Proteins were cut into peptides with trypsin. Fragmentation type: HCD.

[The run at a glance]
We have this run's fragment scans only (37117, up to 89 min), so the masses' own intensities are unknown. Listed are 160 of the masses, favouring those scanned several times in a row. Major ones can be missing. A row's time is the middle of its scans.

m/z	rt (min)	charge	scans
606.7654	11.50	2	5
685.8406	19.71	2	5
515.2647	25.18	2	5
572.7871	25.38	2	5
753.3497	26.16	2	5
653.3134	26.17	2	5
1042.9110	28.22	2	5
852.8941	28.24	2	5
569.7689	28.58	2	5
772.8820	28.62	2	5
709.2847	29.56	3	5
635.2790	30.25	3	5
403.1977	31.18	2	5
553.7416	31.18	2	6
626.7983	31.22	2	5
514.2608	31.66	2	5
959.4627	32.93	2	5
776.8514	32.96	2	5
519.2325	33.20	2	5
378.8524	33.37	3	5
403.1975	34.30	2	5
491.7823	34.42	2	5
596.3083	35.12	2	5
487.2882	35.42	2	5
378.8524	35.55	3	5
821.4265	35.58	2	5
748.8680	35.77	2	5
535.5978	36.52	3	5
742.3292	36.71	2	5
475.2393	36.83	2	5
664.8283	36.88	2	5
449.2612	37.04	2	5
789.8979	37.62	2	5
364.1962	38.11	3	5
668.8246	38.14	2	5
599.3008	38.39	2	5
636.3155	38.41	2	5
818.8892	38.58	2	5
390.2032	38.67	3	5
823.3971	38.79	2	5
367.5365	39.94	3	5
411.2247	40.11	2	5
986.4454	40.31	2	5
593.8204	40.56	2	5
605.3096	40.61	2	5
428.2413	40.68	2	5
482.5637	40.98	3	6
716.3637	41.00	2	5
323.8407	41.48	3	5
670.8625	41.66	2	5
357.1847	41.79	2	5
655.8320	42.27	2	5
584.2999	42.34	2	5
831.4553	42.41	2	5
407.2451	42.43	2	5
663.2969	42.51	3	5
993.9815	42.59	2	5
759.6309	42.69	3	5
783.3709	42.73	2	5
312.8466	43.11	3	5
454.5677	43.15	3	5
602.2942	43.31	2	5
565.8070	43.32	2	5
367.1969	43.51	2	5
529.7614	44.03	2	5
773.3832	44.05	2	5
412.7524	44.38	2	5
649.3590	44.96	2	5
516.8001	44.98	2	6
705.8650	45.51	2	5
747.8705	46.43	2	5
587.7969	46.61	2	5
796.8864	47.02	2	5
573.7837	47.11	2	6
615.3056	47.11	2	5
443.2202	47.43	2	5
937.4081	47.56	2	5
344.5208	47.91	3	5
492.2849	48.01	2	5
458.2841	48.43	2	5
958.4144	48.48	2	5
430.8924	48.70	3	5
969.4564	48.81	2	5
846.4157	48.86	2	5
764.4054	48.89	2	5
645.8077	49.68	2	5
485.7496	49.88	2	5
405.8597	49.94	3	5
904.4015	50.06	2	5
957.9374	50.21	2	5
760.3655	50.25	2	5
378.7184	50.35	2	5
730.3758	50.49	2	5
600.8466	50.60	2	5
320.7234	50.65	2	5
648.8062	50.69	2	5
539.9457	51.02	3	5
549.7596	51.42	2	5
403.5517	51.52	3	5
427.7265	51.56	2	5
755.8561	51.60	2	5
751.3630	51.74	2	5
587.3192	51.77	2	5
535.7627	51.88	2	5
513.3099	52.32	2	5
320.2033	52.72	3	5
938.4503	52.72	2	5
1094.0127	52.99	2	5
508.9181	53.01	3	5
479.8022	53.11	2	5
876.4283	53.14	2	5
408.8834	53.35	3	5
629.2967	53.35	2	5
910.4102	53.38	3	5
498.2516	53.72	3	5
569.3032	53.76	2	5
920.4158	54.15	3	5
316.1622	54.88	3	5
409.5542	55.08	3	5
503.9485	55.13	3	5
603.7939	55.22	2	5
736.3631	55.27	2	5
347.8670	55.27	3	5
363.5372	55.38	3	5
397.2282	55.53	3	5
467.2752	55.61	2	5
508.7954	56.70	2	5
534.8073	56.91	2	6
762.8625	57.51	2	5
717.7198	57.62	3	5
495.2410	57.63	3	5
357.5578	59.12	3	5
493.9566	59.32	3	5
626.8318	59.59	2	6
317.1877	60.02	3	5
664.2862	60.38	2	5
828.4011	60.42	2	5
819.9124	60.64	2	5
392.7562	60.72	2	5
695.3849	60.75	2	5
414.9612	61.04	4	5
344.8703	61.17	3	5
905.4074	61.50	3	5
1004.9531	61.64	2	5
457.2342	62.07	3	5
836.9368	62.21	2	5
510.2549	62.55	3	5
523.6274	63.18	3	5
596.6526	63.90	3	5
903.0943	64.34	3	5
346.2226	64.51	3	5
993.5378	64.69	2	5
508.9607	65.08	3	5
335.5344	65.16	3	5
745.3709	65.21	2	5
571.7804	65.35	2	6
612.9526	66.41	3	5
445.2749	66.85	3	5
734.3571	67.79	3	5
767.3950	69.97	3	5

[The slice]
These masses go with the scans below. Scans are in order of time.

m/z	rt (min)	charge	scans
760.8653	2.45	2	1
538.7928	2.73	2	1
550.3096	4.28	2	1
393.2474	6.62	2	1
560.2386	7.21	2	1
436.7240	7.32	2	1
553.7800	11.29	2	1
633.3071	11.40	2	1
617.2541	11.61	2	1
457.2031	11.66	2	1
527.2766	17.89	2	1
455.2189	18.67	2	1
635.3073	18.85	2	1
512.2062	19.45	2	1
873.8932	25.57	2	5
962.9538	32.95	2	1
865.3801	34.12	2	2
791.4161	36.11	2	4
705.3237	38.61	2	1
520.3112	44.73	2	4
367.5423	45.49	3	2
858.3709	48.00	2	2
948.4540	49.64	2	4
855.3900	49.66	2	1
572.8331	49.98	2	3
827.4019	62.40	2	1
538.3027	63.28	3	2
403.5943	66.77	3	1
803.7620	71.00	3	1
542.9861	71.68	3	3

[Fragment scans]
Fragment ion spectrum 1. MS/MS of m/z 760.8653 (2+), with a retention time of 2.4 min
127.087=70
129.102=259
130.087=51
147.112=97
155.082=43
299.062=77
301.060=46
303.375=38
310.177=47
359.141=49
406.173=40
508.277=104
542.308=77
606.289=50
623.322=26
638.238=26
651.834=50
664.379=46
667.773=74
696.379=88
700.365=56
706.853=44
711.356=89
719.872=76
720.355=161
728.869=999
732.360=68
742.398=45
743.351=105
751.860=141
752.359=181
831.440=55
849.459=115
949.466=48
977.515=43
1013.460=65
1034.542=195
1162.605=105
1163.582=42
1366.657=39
Hits:
#1 GPGM(+15.99)QGQGQRPTYK	0.99
Assigned peaks: {"p-CH4SO^2+": 728.869, "y1-H2O": 129.102, "y9": 1034.542, "p-NH3^2+": 752.359, "p-H2O^2+": 751.860, "y7": 849.459, "y10": 1162.605, "y4": 508.277, "y1": 147.112, "a2": 127.087, "y13^2+": 732.360, "b10": 1013.460, "y13-CH4SO^2+": 700.365, "y1-NH3": 130.087, "b12^2+": 606.289, "b4": 359.141, "b10-CH4SO": 949.466, "y2": 310.177, "y5": 664.379, "b2": 155.082, "y8": 977.515, "y12": 1366.657}

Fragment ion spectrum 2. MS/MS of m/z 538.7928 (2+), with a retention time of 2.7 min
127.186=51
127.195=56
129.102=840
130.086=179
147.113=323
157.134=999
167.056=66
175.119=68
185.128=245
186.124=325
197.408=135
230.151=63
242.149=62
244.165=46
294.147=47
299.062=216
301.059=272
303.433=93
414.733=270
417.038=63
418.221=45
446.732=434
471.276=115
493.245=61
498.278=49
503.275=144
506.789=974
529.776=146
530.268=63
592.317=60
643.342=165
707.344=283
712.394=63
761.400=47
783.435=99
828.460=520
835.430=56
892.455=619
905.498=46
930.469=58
Hits:
#1 AIGKDVQAM(+15.99)K	0.99
Assigned peaks: {"a2": 157.134, "p-CH4SO^2+": 506.789, "y1-H2O": 129.102, "y8": 892.455, "y8-CH4SO": 828.460, "y8^2+": 446.732, "int(GK)": 186.124, "y1": 147.113, "y6": 707.344, "y8-CH4SO^2+": 414.733, "b2": 185.128, "y1-NH3": 130.086, "y6-CH4SO": 643.342, "y9^2+": 503.275, "y9-CH4SO^2+": 471.276, "b8": 783.435, "y2-CH4SO": 230.151, "b7": 712.394, "b3": 242.149, "y4": 493.245, "y5": 592.317, "b9": 930.469, "y7": 835.430, "y2": 294.147, "y7^2+": 418.221}

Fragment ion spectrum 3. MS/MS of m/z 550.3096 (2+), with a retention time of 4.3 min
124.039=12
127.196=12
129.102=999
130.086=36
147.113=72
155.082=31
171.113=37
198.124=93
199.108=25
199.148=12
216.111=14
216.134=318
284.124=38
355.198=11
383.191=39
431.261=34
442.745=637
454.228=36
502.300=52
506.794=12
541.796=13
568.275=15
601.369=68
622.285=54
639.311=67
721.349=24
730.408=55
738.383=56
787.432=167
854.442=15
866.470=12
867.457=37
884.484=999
Hits:
#1 SKPGEVANAVK	0.99
Assigned peaks: {"y1-H2O": 129.102, "y9": 884.484, "y9^2+": 442.745, "b2": 216.134, "y8": 787.432, "b2-H2O": 198.124, "y1": 147.113, "y6": 601.369, "y7": 730.408, "y5": 502.300, "int(PGEV)": 383.191, "int(PGE)": 284.124, "y9-NH3": 867.457, "int(VA)": 171.113, "y1-NH3": 130.086, "int(PGEVA)": 454.228, "y4": 431.261, "int(PG)": 155.082, "b2-NH3": 199.108, "b9": 854.442, "int(PGEVAN)": 568.275, "p-NH3^2+": 541.796, "y10^2+": 506.794, "y9-H2O": 866.470}

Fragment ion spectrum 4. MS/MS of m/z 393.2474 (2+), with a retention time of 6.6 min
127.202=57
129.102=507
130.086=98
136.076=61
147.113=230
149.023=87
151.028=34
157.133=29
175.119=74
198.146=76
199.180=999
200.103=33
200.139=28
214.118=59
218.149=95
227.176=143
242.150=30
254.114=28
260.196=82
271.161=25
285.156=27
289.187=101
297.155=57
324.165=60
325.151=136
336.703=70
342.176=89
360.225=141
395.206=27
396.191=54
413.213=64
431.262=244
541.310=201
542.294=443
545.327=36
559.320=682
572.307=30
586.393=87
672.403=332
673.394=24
Hits:
#1 IIQAAAAK	0.99
Assigned peaks: {"a2": 199.180, "y6": 559.320, "y1-H2O": 129.102, "y6-NH3": 542.294, "y7": 672.403, "y5": 431.262, "y1": 147.113, "b2": 227.176, "y4": 360.225, "y3": 289.187, "y1-NH3": 130.086, "y2": 218.149, "int(QAAA)": 342.176, "y7^2+": 336.703, "int(AAA)": 214.118, "int(QA)": 200.103, "int(IQ)": 242.150, "y2-H2O": 200.139, "int(AAAA)": 285.156}

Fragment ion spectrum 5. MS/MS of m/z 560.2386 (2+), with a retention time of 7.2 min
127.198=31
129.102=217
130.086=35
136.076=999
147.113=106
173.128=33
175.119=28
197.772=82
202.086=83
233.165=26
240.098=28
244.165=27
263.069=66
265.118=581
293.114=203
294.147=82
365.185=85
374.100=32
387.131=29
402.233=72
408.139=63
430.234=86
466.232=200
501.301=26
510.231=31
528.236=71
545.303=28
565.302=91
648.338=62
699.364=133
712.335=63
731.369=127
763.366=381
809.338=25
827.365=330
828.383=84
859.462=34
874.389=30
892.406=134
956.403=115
Hits:
#1 YEDM(+15.99)VTAM(+15.99)K	0.99
Assigned peaks: {"Y immonium": 136.076, "a2": 265.118, "y7-CH4SO": 763.366, "y7": 827.365, "y1-H2O": 129.102, "b2": 293.114, "y4": 466.232, "y8-CH4SO": 892.406, "y8": 956.403, "y1": 147.113, "y5": 565.302, "y3": 365.185, "y2": 294.147, "y4-CH4SO": 402.233, "p-CH4SO^2+": 528.236, "int(DM(+15.99))": 263.069, "b3": 408.139, "y6": 712.335, "y6-CH4SO": 648.338, "y1-NH3": 130.086, "y5-CH4SO": 501.301}

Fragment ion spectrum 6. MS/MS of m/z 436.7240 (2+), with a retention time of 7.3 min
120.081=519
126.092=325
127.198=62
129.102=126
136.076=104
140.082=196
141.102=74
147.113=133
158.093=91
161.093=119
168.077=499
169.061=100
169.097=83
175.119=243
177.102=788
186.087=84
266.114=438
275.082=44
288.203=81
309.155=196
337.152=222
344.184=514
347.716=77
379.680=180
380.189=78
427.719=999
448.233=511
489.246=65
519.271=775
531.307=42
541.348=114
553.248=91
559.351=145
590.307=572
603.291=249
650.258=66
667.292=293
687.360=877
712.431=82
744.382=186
Hits:
#1 QGPAAC(+57.02)IR	0.99
Assigned peaks: {"p-H2O^2+": 427.719, "y6": 687.360, "y4": 519.271, "y5": 590.307, "y6^2+": 344.184, "y3": 448.233, "b2-H2O": 168.077, "b3-NH3": 266.114, "y1": 175.119, "b4-NH3": 337.152, "y7": 744.382, "b2-NH3": 169.061, "a2": 158.093, "b2": 186.087, "int(PA)": 169.097, "y2": 288.203, "int(PA-CO)": 141.102}

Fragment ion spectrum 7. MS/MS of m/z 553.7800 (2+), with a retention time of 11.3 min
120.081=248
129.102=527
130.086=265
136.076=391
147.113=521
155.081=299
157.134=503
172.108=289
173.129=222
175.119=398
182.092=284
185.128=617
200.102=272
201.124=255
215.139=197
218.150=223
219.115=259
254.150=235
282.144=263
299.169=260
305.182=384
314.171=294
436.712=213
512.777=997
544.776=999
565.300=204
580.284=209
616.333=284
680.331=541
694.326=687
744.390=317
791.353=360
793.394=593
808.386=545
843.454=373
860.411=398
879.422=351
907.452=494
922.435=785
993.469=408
Hits:
#1 QAVQDM(+15.99)LSAK	0.99
Assigned peaks: {"p-H2O^2+": 544.776, "y7": 808.386, "y6": 680.331, "y1-H2O": 129.102, "y1": 147.113, "y8": 907.452, "y3": 305.182, "y8-CH4SO": 843.454, "y7-NH3": 791.353, "y7-CH4SO": 744.390, "a2": 172.108, "b2-H2O": 182.092, "y6-CH4SO": 616.333, "b2": 200.102, "y1-NH3": 130.086, "b3-NH3": 282.144, "b3": 299.169, "y2-NH3": 201.124, "y2": 218.150, "y5": 565.300}

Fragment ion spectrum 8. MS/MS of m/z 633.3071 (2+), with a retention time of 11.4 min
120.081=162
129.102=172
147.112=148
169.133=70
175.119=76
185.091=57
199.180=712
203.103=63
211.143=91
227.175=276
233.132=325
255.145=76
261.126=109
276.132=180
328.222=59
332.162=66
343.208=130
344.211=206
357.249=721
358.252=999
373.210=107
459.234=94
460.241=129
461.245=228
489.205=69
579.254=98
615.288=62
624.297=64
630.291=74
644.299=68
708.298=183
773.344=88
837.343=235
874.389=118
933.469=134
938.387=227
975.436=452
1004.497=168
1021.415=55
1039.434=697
Hits:
#1 LITTEEEM(+15.99)QR	0.99
Assigned peaks: {"a2": 199.180, "y8": 1039.434, "y8-CH4SO": 975.436, "b2": 227.175, "y6": 837.343, "y7": 938.387, "y5": 708.298, "y7-CH4SO": 874.389, "y4": 579.254, "y6-CH4SO": 773.344, "y1": 175.119, "y5-CH4SO": 644.299, "p-H2O^2+": 624.297, "b3": 328.222, "y8-H2O": 1021.415}

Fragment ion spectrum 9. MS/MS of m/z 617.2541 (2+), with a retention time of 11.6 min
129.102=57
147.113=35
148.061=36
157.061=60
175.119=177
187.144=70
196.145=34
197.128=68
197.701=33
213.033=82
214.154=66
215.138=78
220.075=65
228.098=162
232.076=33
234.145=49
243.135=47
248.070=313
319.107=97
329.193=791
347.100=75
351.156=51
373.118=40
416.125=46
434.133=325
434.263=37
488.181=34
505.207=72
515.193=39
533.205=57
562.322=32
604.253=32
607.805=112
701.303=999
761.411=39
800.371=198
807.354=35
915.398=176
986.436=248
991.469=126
Hits:
#1 SC(+57.02)ADVPC(+57.02)DPGR	0.99
Assigned peaks: {"y6": 701.303, "y3": 329.193, "b4": 434.133, "b2": 248.070, "y9": 986.436, "y7": 800.371, "y1": 175.119, "y8": 915.398, "b3": 319.107, "int(C(+57.02)AD)": 347.100, "a5": 505.207, "int(VP)": 197.128, "a2": 220.075, "b5": 533.205, "y6^2+": 351.156, "b4-H2O": 416.125, "int(PC(+57.02)D)": 373.118, "b5-H2O": 515.193, "int(C(+57.02)A)": 232.076, "y5": 604.253}

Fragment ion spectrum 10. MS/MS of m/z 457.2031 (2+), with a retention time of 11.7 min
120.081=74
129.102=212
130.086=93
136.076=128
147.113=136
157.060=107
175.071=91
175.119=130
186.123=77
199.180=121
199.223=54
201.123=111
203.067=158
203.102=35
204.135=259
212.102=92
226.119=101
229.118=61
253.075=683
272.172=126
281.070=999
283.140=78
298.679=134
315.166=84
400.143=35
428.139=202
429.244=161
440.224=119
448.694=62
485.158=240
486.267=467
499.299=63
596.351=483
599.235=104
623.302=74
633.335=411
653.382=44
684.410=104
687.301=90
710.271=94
Hits:
#1 C(+39.99)HFGPQGK	0.75
#2 something else	0.25
Assigned peaks: {"b2": 281.070, "a2": 253.075, "y5": 486.267, "y6": 633.335, "y2": 204.135, "b4": 485.158, "y1-H2O": 129.102, "b3": 428.139, "y4": 429.244, "y1": 147.113, "int(PQ)": 226.119, "b6": 710.271, "y1-NH3": 130.086, "y3-NH3": 315.166, "int(GPQ)": 283.140, "y2-H2O": 186.123, "F immonium": 120.081, "p-NH3^2+": 448.694, "a3": 400.143}

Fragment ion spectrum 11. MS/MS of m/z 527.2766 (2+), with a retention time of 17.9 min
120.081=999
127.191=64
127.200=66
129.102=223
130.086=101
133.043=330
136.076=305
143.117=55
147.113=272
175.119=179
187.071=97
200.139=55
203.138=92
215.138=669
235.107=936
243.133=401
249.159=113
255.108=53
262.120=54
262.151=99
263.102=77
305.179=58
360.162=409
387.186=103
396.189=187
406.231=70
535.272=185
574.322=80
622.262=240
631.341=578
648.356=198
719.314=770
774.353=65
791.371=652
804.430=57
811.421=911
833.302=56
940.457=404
Hits:
#1 IEYIETSAK	0.99
Assigned peaks: {"y7": 811.421, "a2": 215.138, "y6-NH3": 631.341, "y8": 940.457, "b2": 243.133, "Y immonium": 136.076, "y1": 147.113, "y1-H2O": 129.102, "y6": 648.356, "y5": 535.272, "y1-NH3": 130.086, "y4": 406.231, "y3": 305.179, "y2-H2O": 200.139}

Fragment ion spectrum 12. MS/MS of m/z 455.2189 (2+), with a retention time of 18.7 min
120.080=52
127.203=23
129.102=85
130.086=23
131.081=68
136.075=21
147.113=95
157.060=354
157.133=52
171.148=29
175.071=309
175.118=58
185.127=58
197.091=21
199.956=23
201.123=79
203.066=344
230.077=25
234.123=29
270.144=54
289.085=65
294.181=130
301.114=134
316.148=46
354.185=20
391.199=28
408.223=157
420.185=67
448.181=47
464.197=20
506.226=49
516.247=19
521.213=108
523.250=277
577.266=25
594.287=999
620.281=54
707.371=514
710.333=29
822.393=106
Hits:
#1 SDIADNFK	0.99
Assigned peaks: {"y5": 594.287, "y6": 707.371, "b2": 203.066, "a2": 175.071, "y4": 523.250, "y3": 408.223, "int(ADN)": 301.114, "y2": 294.181, "y7": 822.393, "y1": 147.113, "y1-H2O": 129.102, "int(IA)": 185.127, "F immonium": 120.080, "int(IA-CO)": 157.133, "y4-NH3": 506.226, "int(ADNF)": 448.181, "b3": 316.148, "y3-NH3": 391.199, "y5-NH3": 577.266, "int(DN)": 230.077, "y1-NH3": 130.086, "y6^2+": 354.185}

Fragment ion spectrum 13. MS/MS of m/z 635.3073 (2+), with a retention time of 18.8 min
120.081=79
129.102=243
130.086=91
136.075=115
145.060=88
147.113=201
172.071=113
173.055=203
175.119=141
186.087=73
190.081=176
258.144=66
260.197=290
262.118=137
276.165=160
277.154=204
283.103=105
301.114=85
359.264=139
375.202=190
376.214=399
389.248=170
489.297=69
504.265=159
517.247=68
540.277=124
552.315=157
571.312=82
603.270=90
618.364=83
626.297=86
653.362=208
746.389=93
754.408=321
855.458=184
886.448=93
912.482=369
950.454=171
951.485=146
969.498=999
Hits:
#1 DGQGGTTTYLTR	0.99
Assigned peaks: {"y9": 969.498, "y8": 912.482, "y6": 754.408, "y5": 653.362, "int(YL)": 277.154, "b2": 173.055, "y7": 855.458, "y3": 389.248, "y2": 276.165, "y4": 552.315, "y9-H2O": 951.485, "y1": 175.119, "y10-H2O^2+": 540.277, "Y immonium": 136.075, "b3-H2O": 283.103, "a2": 145.060, "p-H2O^2+": 626.297, "b3": 301.114, "int(GQ)": 186.087}

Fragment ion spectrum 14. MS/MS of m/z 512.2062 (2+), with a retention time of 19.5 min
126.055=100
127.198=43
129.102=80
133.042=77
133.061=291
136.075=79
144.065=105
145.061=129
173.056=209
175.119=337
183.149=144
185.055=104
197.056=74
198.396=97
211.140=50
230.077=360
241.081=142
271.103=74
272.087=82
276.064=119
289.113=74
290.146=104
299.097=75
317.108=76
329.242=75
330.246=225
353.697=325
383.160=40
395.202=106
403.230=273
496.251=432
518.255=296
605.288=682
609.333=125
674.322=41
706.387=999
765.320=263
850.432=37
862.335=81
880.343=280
Hits:
#1 (+42.01)-TDC(+57.02)SDLDR	0.99
Assigned peaks: {"y5": 605.288, "y1": 175.119, "y4": 518.255, "y7": 880.343, "y3": 403.230, "y6": 765.320, "b2-H2O": 241.081, "b1": 144.065, "y2": 290.146, "y7-H2O": 862.335, "C(cam) immonium": 133.042, "y6^2+": 383.160}

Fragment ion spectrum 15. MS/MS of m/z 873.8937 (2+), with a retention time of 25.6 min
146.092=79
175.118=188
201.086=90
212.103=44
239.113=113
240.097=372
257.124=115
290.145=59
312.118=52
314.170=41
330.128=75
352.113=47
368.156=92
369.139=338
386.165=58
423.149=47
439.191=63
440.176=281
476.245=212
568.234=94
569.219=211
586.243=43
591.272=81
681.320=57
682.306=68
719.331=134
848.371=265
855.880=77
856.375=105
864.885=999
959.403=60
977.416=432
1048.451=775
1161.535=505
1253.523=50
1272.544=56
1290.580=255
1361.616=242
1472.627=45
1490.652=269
Hits:
#1 QQEAELAEEQDSVDR	0.99
Assigned peaks: {"p-H2O^2+": 864.885, "y9": 1048.451, "y10": 1161.535, "y8": 977.416, "b2-NH3": 240.097, "b3-NH3": 369.139, "b4-NH3": 440.176, "y13": 1490.652, "y7": 848.371, "y11": 1290.580, "y12": 1361.616, "y4": 476.245, "b5-NH3": 569.219, "y1": 175.118, "y6": 719.331, "b2": 257.124, "b2-H2O": 239.113, "b5-H2O": 568.234, "b3-H2O": 368.156, "int(EA)": 201.086, "y5": 591.272, "int(EAE)": 330.128, "b6-NH3": 682.306, "b4-H2O": 439.191, "y8-H2O": 959.403, "y2": 290.145, "b3": 386.165, "int(EAE-H2O)": 312.118, "b11-H2O": 1253.523, "b5": 586.243, "int(AEL)": 314.170}

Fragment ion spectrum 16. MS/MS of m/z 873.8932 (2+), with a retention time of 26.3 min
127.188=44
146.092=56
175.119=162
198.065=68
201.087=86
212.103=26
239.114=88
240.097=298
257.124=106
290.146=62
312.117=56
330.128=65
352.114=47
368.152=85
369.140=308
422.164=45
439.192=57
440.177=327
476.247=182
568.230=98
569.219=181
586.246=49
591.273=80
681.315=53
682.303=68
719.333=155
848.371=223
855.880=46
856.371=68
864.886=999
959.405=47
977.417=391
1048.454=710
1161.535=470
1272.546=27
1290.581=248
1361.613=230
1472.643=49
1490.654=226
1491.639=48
Same precursor as scan 15. Recurring here: scan 15's y6, y7, y8, y9, y10, y11, y12 and y13.
Hits:
#1 QQEAELAEEQDSVDR	0.99
Assigned peaks: {"p-H2O^2+": 864.886, "y9": 1048.454, "y10": 1161.535, "y8": 977.417, "b4-NH3": 440.177, "b3-NH3": 369.140, "b2-NH3": 240.097, "y11": 1290.581, "y12": 1361.613, "y13": 1490.654, "y7": 848.371, "y4": 476.247, "b5-NH3": 569.219, "y1": 175.119, "y6": 719.333, "b2": 257.124, "b5-H2O": 568.230, "b2-H2O": 239.114, "int(EA)": 201.087, "b3-H2O": 368.152, "y5": 591.273, "b6-NH3": 682.303, "int(EAE)": 330.128, "y2": 290.146, "b4-H2O": 439.192, "int(EAE-H2O)": 312.117, "y12^2+": 681.315, "b5": 586.246, "y13-H2O": 1472.643, "y8-H2O": 959.405}

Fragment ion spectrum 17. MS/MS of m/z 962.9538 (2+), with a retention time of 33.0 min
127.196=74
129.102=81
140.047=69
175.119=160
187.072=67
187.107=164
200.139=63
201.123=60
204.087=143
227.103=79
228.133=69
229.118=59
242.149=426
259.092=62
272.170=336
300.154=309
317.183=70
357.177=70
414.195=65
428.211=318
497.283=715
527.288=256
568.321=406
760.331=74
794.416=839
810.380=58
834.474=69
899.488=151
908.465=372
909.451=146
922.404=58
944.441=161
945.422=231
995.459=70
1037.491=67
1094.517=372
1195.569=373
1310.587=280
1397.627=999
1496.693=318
Hits:
#1 ADIQVSDTGENPEAPQPR with an M+1 precursor	0.99
Assigned peaks: {"y13": 1397.627, "y7": 794.416, "y4": 497.283, "int(IQ)": 242.149, "y5": 568.321, "y11": 1195.569, "y8": 908.465, "y10": 1094.517, "y2": 272.170, "b4": 428.211, "y14": 1496.693, "b3": 300.154, "y12": 1310.587, "b5": 527.288, "int(VS)": 187.107, "y1": 175.119, "int(PE)": 227.103, "int(DIQ)": 357.177, "int(QV)": 228.133, "y9": 1037.491, "b2": 187.072, "int(QV-CO)": 200.139, "int(DI-CO)": 201.123, "int(DI)": 229.118}

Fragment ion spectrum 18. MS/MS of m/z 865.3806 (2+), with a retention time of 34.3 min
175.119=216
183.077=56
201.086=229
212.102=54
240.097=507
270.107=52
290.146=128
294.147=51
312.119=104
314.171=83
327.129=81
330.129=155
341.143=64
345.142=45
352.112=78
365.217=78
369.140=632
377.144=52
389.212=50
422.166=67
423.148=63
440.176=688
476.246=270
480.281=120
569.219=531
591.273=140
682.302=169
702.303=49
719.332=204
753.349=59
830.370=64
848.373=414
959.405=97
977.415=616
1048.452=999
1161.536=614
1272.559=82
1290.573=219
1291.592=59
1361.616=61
Against scan 16, this peptide measures about 17.03 Da lighter. The peaks in common include that scan's y5, y6, y7, y8, y9, y10, y11 and y12. Moved by the same mass: scan 16's b2 to 240.097, b5 to 569.219.
Hits:
#1 (-17.03)-QQEAELAEEQDSVDR	0.99
Assigned peaks: {"y9": 1048.452, "b4": 440.176, "b3": 369.140, "y8": 977.415, "y10": 1161.536, "b5": 569.219, "b2": 240.097, "y7": 848.373, "y4": 476.246, "int(EA)": 201.086, "y11": 1290.573, "y1": 175.119, "y6": 719.332, "b6": 682.302, "int(EAE)": 330.129, "y5": 591.273, "y2": 290.146, "int(EAE-H2O)": 312.119, "y8-H2O": 959.405, "int(AEL)": 314.171, "y11-H2O": 1272.559, "b3-NH3": 352.112, "b4-H2O": 422.166, "a3": 341.143, "y7-H2O": 830.370, "b4-NH3": 423.148, "y12": 1361.616, "int(EA-H2O)": 183.077, "a2": 212.102, "y3": 389.212, "y6-NH3": 702.303}

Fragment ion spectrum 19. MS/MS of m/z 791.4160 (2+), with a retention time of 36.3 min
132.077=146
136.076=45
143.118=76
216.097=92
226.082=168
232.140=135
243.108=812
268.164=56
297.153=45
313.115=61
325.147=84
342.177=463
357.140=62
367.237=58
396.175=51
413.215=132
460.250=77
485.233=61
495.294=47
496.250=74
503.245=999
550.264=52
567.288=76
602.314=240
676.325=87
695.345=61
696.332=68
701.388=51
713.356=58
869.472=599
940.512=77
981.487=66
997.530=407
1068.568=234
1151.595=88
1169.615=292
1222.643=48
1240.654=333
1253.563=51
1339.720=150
Hits:
#1 NQVATAGAPAVVPSGDK	0.99
Assigned peaks: {"y5": 503.245, "b2": 243.108, "y9": 869.472, "b3": 342.177, "y11": 997.530, "y14": 1240.654, "y13": 1169.615, "y6": 602.314, "y12": 1068.568, "b2-NH3": 226.082, "y15": 1339.720, "b4": 413.215, "y13-H2O": 1151.595, "b3-NH3": 325.147, "y10": 940.512, "b6-H2O": 567.288, "b5-H2O": 496.250, "b8-NH3": 696.332, "int(PSGD)": 357.140, "y5-H2O": 485.233, "b8-H2O": 695.345, "b8": 713.356, "int(PAV)": 268.164, "y7": 701.388, "y14-H2O": 1222.643}

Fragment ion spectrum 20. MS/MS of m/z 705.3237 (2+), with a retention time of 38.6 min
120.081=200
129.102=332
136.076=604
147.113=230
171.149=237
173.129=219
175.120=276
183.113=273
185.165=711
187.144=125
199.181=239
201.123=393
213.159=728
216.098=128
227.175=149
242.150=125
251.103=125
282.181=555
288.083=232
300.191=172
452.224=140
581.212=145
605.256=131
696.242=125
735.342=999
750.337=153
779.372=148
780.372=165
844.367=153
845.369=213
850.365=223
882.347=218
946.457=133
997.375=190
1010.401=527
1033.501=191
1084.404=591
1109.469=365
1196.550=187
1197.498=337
Hits:
#1 VLISDSVDNC(+57.02)C(+57.02)K	0.99
Assigned peaks: {"b2": 213.159, "a2": 185.165, "y9": 1084.404, "y10": 1197.498, "y1-H2O": 129.102, "y1": 147.113, "y7": 882.347, "y8": 997.375, "y4": 581.212, "y5": 696.242}

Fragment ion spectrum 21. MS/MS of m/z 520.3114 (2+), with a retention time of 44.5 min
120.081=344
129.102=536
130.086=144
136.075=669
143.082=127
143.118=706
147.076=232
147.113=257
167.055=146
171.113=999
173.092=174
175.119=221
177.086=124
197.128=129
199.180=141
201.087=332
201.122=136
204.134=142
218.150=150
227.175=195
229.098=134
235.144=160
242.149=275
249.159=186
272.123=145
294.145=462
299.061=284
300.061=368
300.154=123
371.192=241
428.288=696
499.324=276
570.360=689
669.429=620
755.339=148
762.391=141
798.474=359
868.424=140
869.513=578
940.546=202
Hits:
#1 VAAEVAAPLAK	0.99
Assigned peaks: {"b2": 171.113, "a2": 143.118, "y4": 428.288, "y6": 570.360, "y7": 669.429, "y9": 869.513, "y1-H2O": 129.102, "y8": 798.474, "int(AE)": 201.087, "y5": 499.324, "b3": 242.149, "y1": 147.113, "b4": 371.192, "y10": 940.546, "int(AE-CO)": 173.092, "y2": 218.150, "int(AAE)": 272.123, "y1-NH3": 130.086, "y2-NH3": 201.122, "int(AA)": 143.082, "int(AEV)": 300.154}

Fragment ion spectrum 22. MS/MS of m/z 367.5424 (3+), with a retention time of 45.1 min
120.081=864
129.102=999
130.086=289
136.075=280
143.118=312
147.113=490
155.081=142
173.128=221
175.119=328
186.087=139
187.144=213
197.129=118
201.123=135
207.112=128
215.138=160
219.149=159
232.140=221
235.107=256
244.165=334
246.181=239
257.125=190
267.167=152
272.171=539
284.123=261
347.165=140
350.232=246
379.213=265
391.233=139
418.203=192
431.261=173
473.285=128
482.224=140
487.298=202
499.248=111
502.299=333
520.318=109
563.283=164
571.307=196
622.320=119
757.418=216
Hits:
#1 SKPGEVANAVK with an M+1 precursor	0.99
Assigned peaks: {"y1-H2O": 129.102, "y1": 147.113, "y5": 502.299, "y1-NH3": 130.086, "y2": 246.181, "y4": 431.261, "b5-NH3": 482.224, "b5": 499.248}

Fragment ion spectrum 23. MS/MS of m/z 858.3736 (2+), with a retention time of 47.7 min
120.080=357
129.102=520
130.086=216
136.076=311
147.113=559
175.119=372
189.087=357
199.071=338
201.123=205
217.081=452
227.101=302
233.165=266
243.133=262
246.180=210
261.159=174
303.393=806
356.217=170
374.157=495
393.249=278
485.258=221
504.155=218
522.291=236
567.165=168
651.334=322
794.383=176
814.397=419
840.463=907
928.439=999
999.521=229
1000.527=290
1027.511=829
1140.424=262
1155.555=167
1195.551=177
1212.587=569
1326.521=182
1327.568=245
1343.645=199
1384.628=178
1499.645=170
Hits:
#1 DTDGDGQVNYEEFVK	0.99
Assigned peaks: {"y7": 928.439, "y8": 1027.511, "y10": 1212.587, "y1": 147.113, "y1-H2O": 129.102, "b2": 217.081, "y6": 814.397, "F immonium": 120.080, "a2": 189.087, "b2-H2O": 199.071, "y5": 651.334, "Y immonium": 136.076, "y3": 393.249, "y4": 522.291, "b5": 504.155, "y1-NH3": 130.086, "y2": 246.180, "y12": 1384.628, "y10-NH3": 1195.551, "y13": 1499.645, "y9": 1155.555}

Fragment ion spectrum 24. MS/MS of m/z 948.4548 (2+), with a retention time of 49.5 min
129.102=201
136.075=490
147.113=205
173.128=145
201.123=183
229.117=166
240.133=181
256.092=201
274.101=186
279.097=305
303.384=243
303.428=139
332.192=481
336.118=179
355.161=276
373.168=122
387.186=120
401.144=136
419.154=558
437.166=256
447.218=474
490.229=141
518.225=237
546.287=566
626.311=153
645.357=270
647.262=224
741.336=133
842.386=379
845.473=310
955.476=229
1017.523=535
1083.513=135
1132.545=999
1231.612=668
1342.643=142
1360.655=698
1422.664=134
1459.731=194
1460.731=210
Hits:
#1 YDGTVEVDGDSLVVDGQK	0.90
Assigned peaks: {"y11": 1132.545, "y13": 1360.655, "y12": 1231.612, "y5": 546.287, "b4-H2O": 419.154, "y10": 1017.523, "Y immonium": 136.075, "y3": 332.192, "y4": 447.218, "y8": 845.473, "b2": 279.097, "y6": 645.357, "b4": 437.166, "b5-H2O": 518.225, "b6-H2O": 647.262, "y14 iso1": 1460.731, "y1": 147.113, "y1-H2O": 129.102, "int(DGT-H2O)": 256.092, "y14": 1459.731, "int(DGT)": 274.101, "int(TV)": 201.123, "b3": 336.118, "int(VE)": 229.117, "int(TV-CO)": 173.128, "y13-H2O": 1342.643, "int(DGTV)": 373.168, "int(GTVE)": 387.186}

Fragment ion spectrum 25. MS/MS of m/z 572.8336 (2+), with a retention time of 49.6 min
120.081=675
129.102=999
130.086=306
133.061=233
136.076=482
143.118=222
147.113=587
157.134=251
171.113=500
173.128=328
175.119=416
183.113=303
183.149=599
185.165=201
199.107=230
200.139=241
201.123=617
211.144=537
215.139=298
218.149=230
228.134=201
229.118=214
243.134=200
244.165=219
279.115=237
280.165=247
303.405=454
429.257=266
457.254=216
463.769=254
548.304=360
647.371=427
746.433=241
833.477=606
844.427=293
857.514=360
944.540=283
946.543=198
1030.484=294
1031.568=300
Hits:
#1 ISSPLVSVSQK	0.99
Assigned peaks: {"y1-H2O": 129.102, "b2": 201.123, "y1": 147.113, "y6": 647.371, "y5": 548.304, "y8": 857.514, "a2": 173.128, "y1-NH3": 130.086, "b2-H2O": 183.113, "y10": 1031.568, "y9": 944.540, "y8^2+": 429.257, "y9-H2O^2+": 463.769}

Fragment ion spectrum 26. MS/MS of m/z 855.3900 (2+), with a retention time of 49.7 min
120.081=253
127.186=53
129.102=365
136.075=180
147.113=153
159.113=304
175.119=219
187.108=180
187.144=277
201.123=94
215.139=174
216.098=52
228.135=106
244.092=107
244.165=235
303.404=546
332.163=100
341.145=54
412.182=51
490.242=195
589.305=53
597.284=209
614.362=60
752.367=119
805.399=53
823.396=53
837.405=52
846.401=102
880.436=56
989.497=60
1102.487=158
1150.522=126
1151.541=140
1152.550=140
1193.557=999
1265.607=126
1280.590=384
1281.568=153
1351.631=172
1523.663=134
Hits:
#1 SVGDASPSEQYVWER	0.99
Assigned peaks: {"y9": 1193.557, "y10": 1280.590, "a2": 159.113, "y1": 175.119, "y9^2+": 597.284, "y3": 490.242, "b2": 187.108, "Y immonium": 136.075, "y11": 1351.631, "y13": 1523.663, "y5": 752.367, "int(GDA)": 244.092, "p-H2O^2+": 846.401, "y6": 880.436, "b4-H2O": 341.145, "y4": 589.305, "b5-H2O": 412.182}

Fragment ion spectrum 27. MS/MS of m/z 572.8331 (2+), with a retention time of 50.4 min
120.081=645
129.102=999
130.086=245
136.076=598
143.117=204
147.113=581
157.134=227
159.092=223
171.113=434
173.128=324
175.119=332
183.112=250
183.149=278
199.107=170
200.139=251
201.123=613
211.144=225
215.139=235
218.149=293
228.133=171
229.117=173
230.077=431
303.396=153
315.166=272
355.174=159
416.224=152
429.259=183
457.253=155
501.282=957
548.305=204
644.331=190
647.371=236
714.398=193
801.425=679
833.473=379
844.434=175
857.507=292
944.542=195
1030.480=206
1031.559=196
The same precursor as scan 25. Recurring here: scan 25's b2, y1, y5, y6, y8, y8^2+, y9 and y10.
Hits:
#1 ISSPLVSVSQK	0.99
Assigned peaks: {"y1-H2O": 129.102, "b2": 201.123, "y1": 147.113, "a2": 173.128, "y8": 857.507, "int(VSQ)": 315.166, "b2-H2O": 183.112, "y1-NH3": 130.086, "y6": 647.371, "y5": 548.305, "y10": 1031.559, "y9": 944.542, "y8^2+": 429.259}

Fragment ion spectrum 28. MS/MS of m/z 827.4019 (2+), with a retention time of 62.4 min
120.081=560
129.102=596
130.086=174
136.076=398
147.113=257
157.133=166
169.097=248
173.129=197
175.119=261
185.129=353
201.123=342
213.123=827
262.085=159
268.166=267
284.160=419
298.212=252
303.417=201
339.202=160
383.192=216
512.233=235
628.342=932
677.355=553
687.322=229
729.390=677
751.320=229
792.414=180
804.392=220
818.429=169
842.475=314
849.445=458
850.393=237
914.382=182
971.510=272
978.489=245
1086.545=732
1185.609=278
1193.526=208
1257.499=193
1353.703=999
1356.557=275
Hits:
#1 LAIVDDLYGM(+15.99)QPM(+15.99)R	0.90
Assigned peaks: {"Y immonium": 136.076, "b2": 185.129, "y1": 175.119, "b3": 298.212, "y6": 751.320, "y6-CH4SO": 687.322, "y10-CH4SO": 1193.526, "y7": 914.382, "a2": 157.133}

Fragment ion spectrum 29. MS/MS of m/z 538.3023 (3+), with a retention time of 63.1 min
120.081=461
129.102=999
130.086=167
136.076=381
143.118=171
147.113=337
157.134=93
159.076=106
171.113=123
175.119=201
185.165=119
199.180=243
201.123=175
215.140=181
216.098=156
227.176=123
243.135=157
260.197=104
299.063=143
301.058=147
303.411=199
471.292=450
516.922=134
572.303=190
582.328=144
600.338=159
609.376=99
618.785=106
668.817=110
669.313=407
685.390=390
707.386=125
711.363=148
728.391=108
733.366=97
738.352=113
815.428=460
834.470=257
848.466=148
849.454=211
Hits:
#1 VKGASELLSQEPNLK	0.99
Assigned peaks: {"y1-H2O": 129.102, "y7": 815.428, "y4": 471.292, "b7": 685.390, "y1": 147.113, "b6": 572.303, "y1-NH3": 130.086, "y5": 600.338, "int(GAS)": 216.098, "y6-NH3": 711.363, "y5-H2O": 582.328, "y6": 728.391, "y2": 260.197}

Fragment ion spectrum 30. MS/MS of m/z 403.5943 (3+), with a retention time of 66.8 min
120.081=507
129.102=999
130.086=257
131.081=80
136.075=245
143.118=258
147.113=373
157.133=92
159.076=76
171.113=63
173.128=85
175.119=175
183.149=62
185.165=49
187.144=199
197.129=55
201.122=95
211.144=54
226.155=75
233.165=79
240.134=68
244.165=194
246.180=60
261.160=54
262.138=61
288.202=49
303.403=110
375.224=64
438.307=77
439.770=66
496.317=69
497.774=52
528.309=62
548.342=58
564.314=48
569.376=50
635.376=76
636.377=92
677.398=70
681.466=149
Hits:
#1 ASQKLPVKLPK	0.99
Assigned peaks: {"y1-H2O": 129.102, "y1": 147.113, "y1-NH3": 130.086, "y2": 244.165, "y6": 681.466, "a2": 131.081, "int(KLPV)": 438.307, "b2": 159.076, "y2-H2O": 226.155, "b5": 528.309, "y10^2+": 569.376}

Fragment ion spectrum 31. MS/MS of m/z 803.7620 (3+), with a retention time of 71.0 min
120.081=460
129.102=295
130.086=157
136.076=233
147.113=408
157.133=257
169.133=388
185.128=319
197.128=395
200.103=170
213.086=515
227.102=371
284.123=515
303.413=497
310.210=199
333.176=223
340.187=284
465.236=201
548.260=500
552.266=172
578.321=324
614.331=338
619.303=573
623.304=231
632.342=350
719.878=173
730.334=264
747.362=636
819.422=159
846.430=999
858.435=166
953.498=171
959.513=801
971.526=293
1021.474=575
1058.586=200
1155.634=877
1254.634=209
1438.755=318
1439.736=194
Hits:
#1 AIAQTFPELPDAPVLVQASQGEK	0.99
Assigned peaks: {"y8": 846.430, "y11": 1155.634, "y9": 959.513, "y7": 747.362, "y6": 619.303, "int(PD)": 213.086, "int(PDA)": 284.123, "F immonium": 120.081, "y1": 147.113, "int(PV)": 197.128, "int(PV-CO)": 169.133, "int(PE)": 227.102, "b6": 632.342, "b6-H2O": 614.331, "y11^2+": 578.321, "b2": 185.128, "y14": 1438.755, "y1-H2O": 129.102, "b9": 971.526, "int(PEL)": 340.187, "y7-NH3": 730.334, "a2": 157.133, "int(PELPDA)": 623.304, "y3": 333.176, "b12": 1254.634, "y10": 1058.586, "int(PVL)": 310.210, "y14^2+": 719.878, "int(PELPD)": 552.266, "int(AQ)": 200.103, "b8": 858.435, "y1-NH3": 130.086}

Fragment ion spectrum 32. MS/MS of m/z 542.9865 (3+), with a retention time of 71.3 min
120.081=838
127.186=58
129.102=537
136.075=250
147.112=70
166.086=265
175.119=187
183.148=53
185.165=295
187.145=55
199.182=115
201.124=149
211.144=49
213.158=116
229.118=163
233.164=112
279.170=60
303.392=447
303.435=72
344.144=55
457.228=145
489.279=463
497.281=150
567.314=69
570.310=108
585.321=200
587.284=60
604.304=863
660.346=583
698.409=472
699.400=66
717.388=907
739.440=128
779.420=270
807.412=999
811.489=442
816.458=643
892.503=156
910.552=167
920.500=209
Hits:
#1 LKDLDLIVLDNSLR	0.98
Assigned peaks: {"y6": 717.388, "y5": 604.304, "y7": 816.458, "b6": 698.409, "y4": 489.279, "b7": 811.489, "int(IV-CO)": 185.165, "b5": 585.321, "y1": 175.119, "b8": 910.552, "int(DL)": 229.118, "int(SL)": 201.124, "int(DLDL)": 457.228, "int(IV)": 213.158, "b5-H2O": 567.314, "y5-NH3": 587.284, "int(DLD)": 344.144}

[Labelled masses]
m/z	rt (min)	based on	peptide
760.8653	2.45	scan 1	GPGM(+15.99)QGQGQRPTYK
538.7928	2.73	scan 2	AIGKDVQAM(+15.99)K
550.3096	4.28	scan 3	SKPGEVANAVK
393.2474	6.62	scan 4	IIQAAAAK
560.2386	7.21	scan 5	YEDM(+15.99)VTAM(+15.99)K
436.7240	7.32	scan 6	QGPAAC(+57.02)IR
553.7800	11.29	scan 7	QAVQDM(+15.99)LSAK
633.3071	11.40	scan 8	LITTEEEM(+15.99)QR
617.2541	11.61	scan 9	SC(+57.02)ADVPC(+57.02)DPGR
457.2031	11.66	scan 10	C(+39.99)HFGPQGK (uncertain)
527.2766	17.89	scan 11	IEYIETSAK
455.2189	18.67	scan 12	SDIADNFK
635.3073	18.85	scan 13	DGQGGTTTYLTR
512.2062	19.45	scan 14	(+42.01)-TDC(+57.02)SDLDR
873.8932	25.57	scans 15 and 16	QQEAELAEEQDSVDR
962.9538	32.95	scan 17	ADIQVSDTGENPEAPQPR with an M+1 precursor
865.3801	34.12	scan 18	(-17.03)-QQEAELAEEQDSVDR
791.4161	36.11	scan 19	NQVATAGAPAVVPSGDK
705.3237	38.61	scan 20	VLISDSVDNC(+57.02)C(+57.02)K
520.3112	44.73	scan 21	VAAEVAAPLAK
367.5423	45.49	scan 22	SKPGEVANAVK with an M+1 precursor
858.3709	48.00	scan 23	DTDGDGQVNYEEFVK
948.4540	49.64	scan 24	YDGTVEVDGDSLVVDGQK
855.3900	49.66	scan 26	SVGDASPSEQYVWER
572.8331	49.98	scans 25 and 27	ISSPLVSVSQK
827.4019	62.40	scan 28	LAIVDDLYGM(+15.99)QPM(+15.99)R
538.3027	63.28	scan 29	VKGASELLSQEPNLK
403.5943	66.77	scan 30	ASQKLPVKLPK
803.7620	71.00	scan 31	AIAQTFPELPDAPVLVQASQGEK
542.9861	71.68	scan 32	LKDLDLIVLDNSLR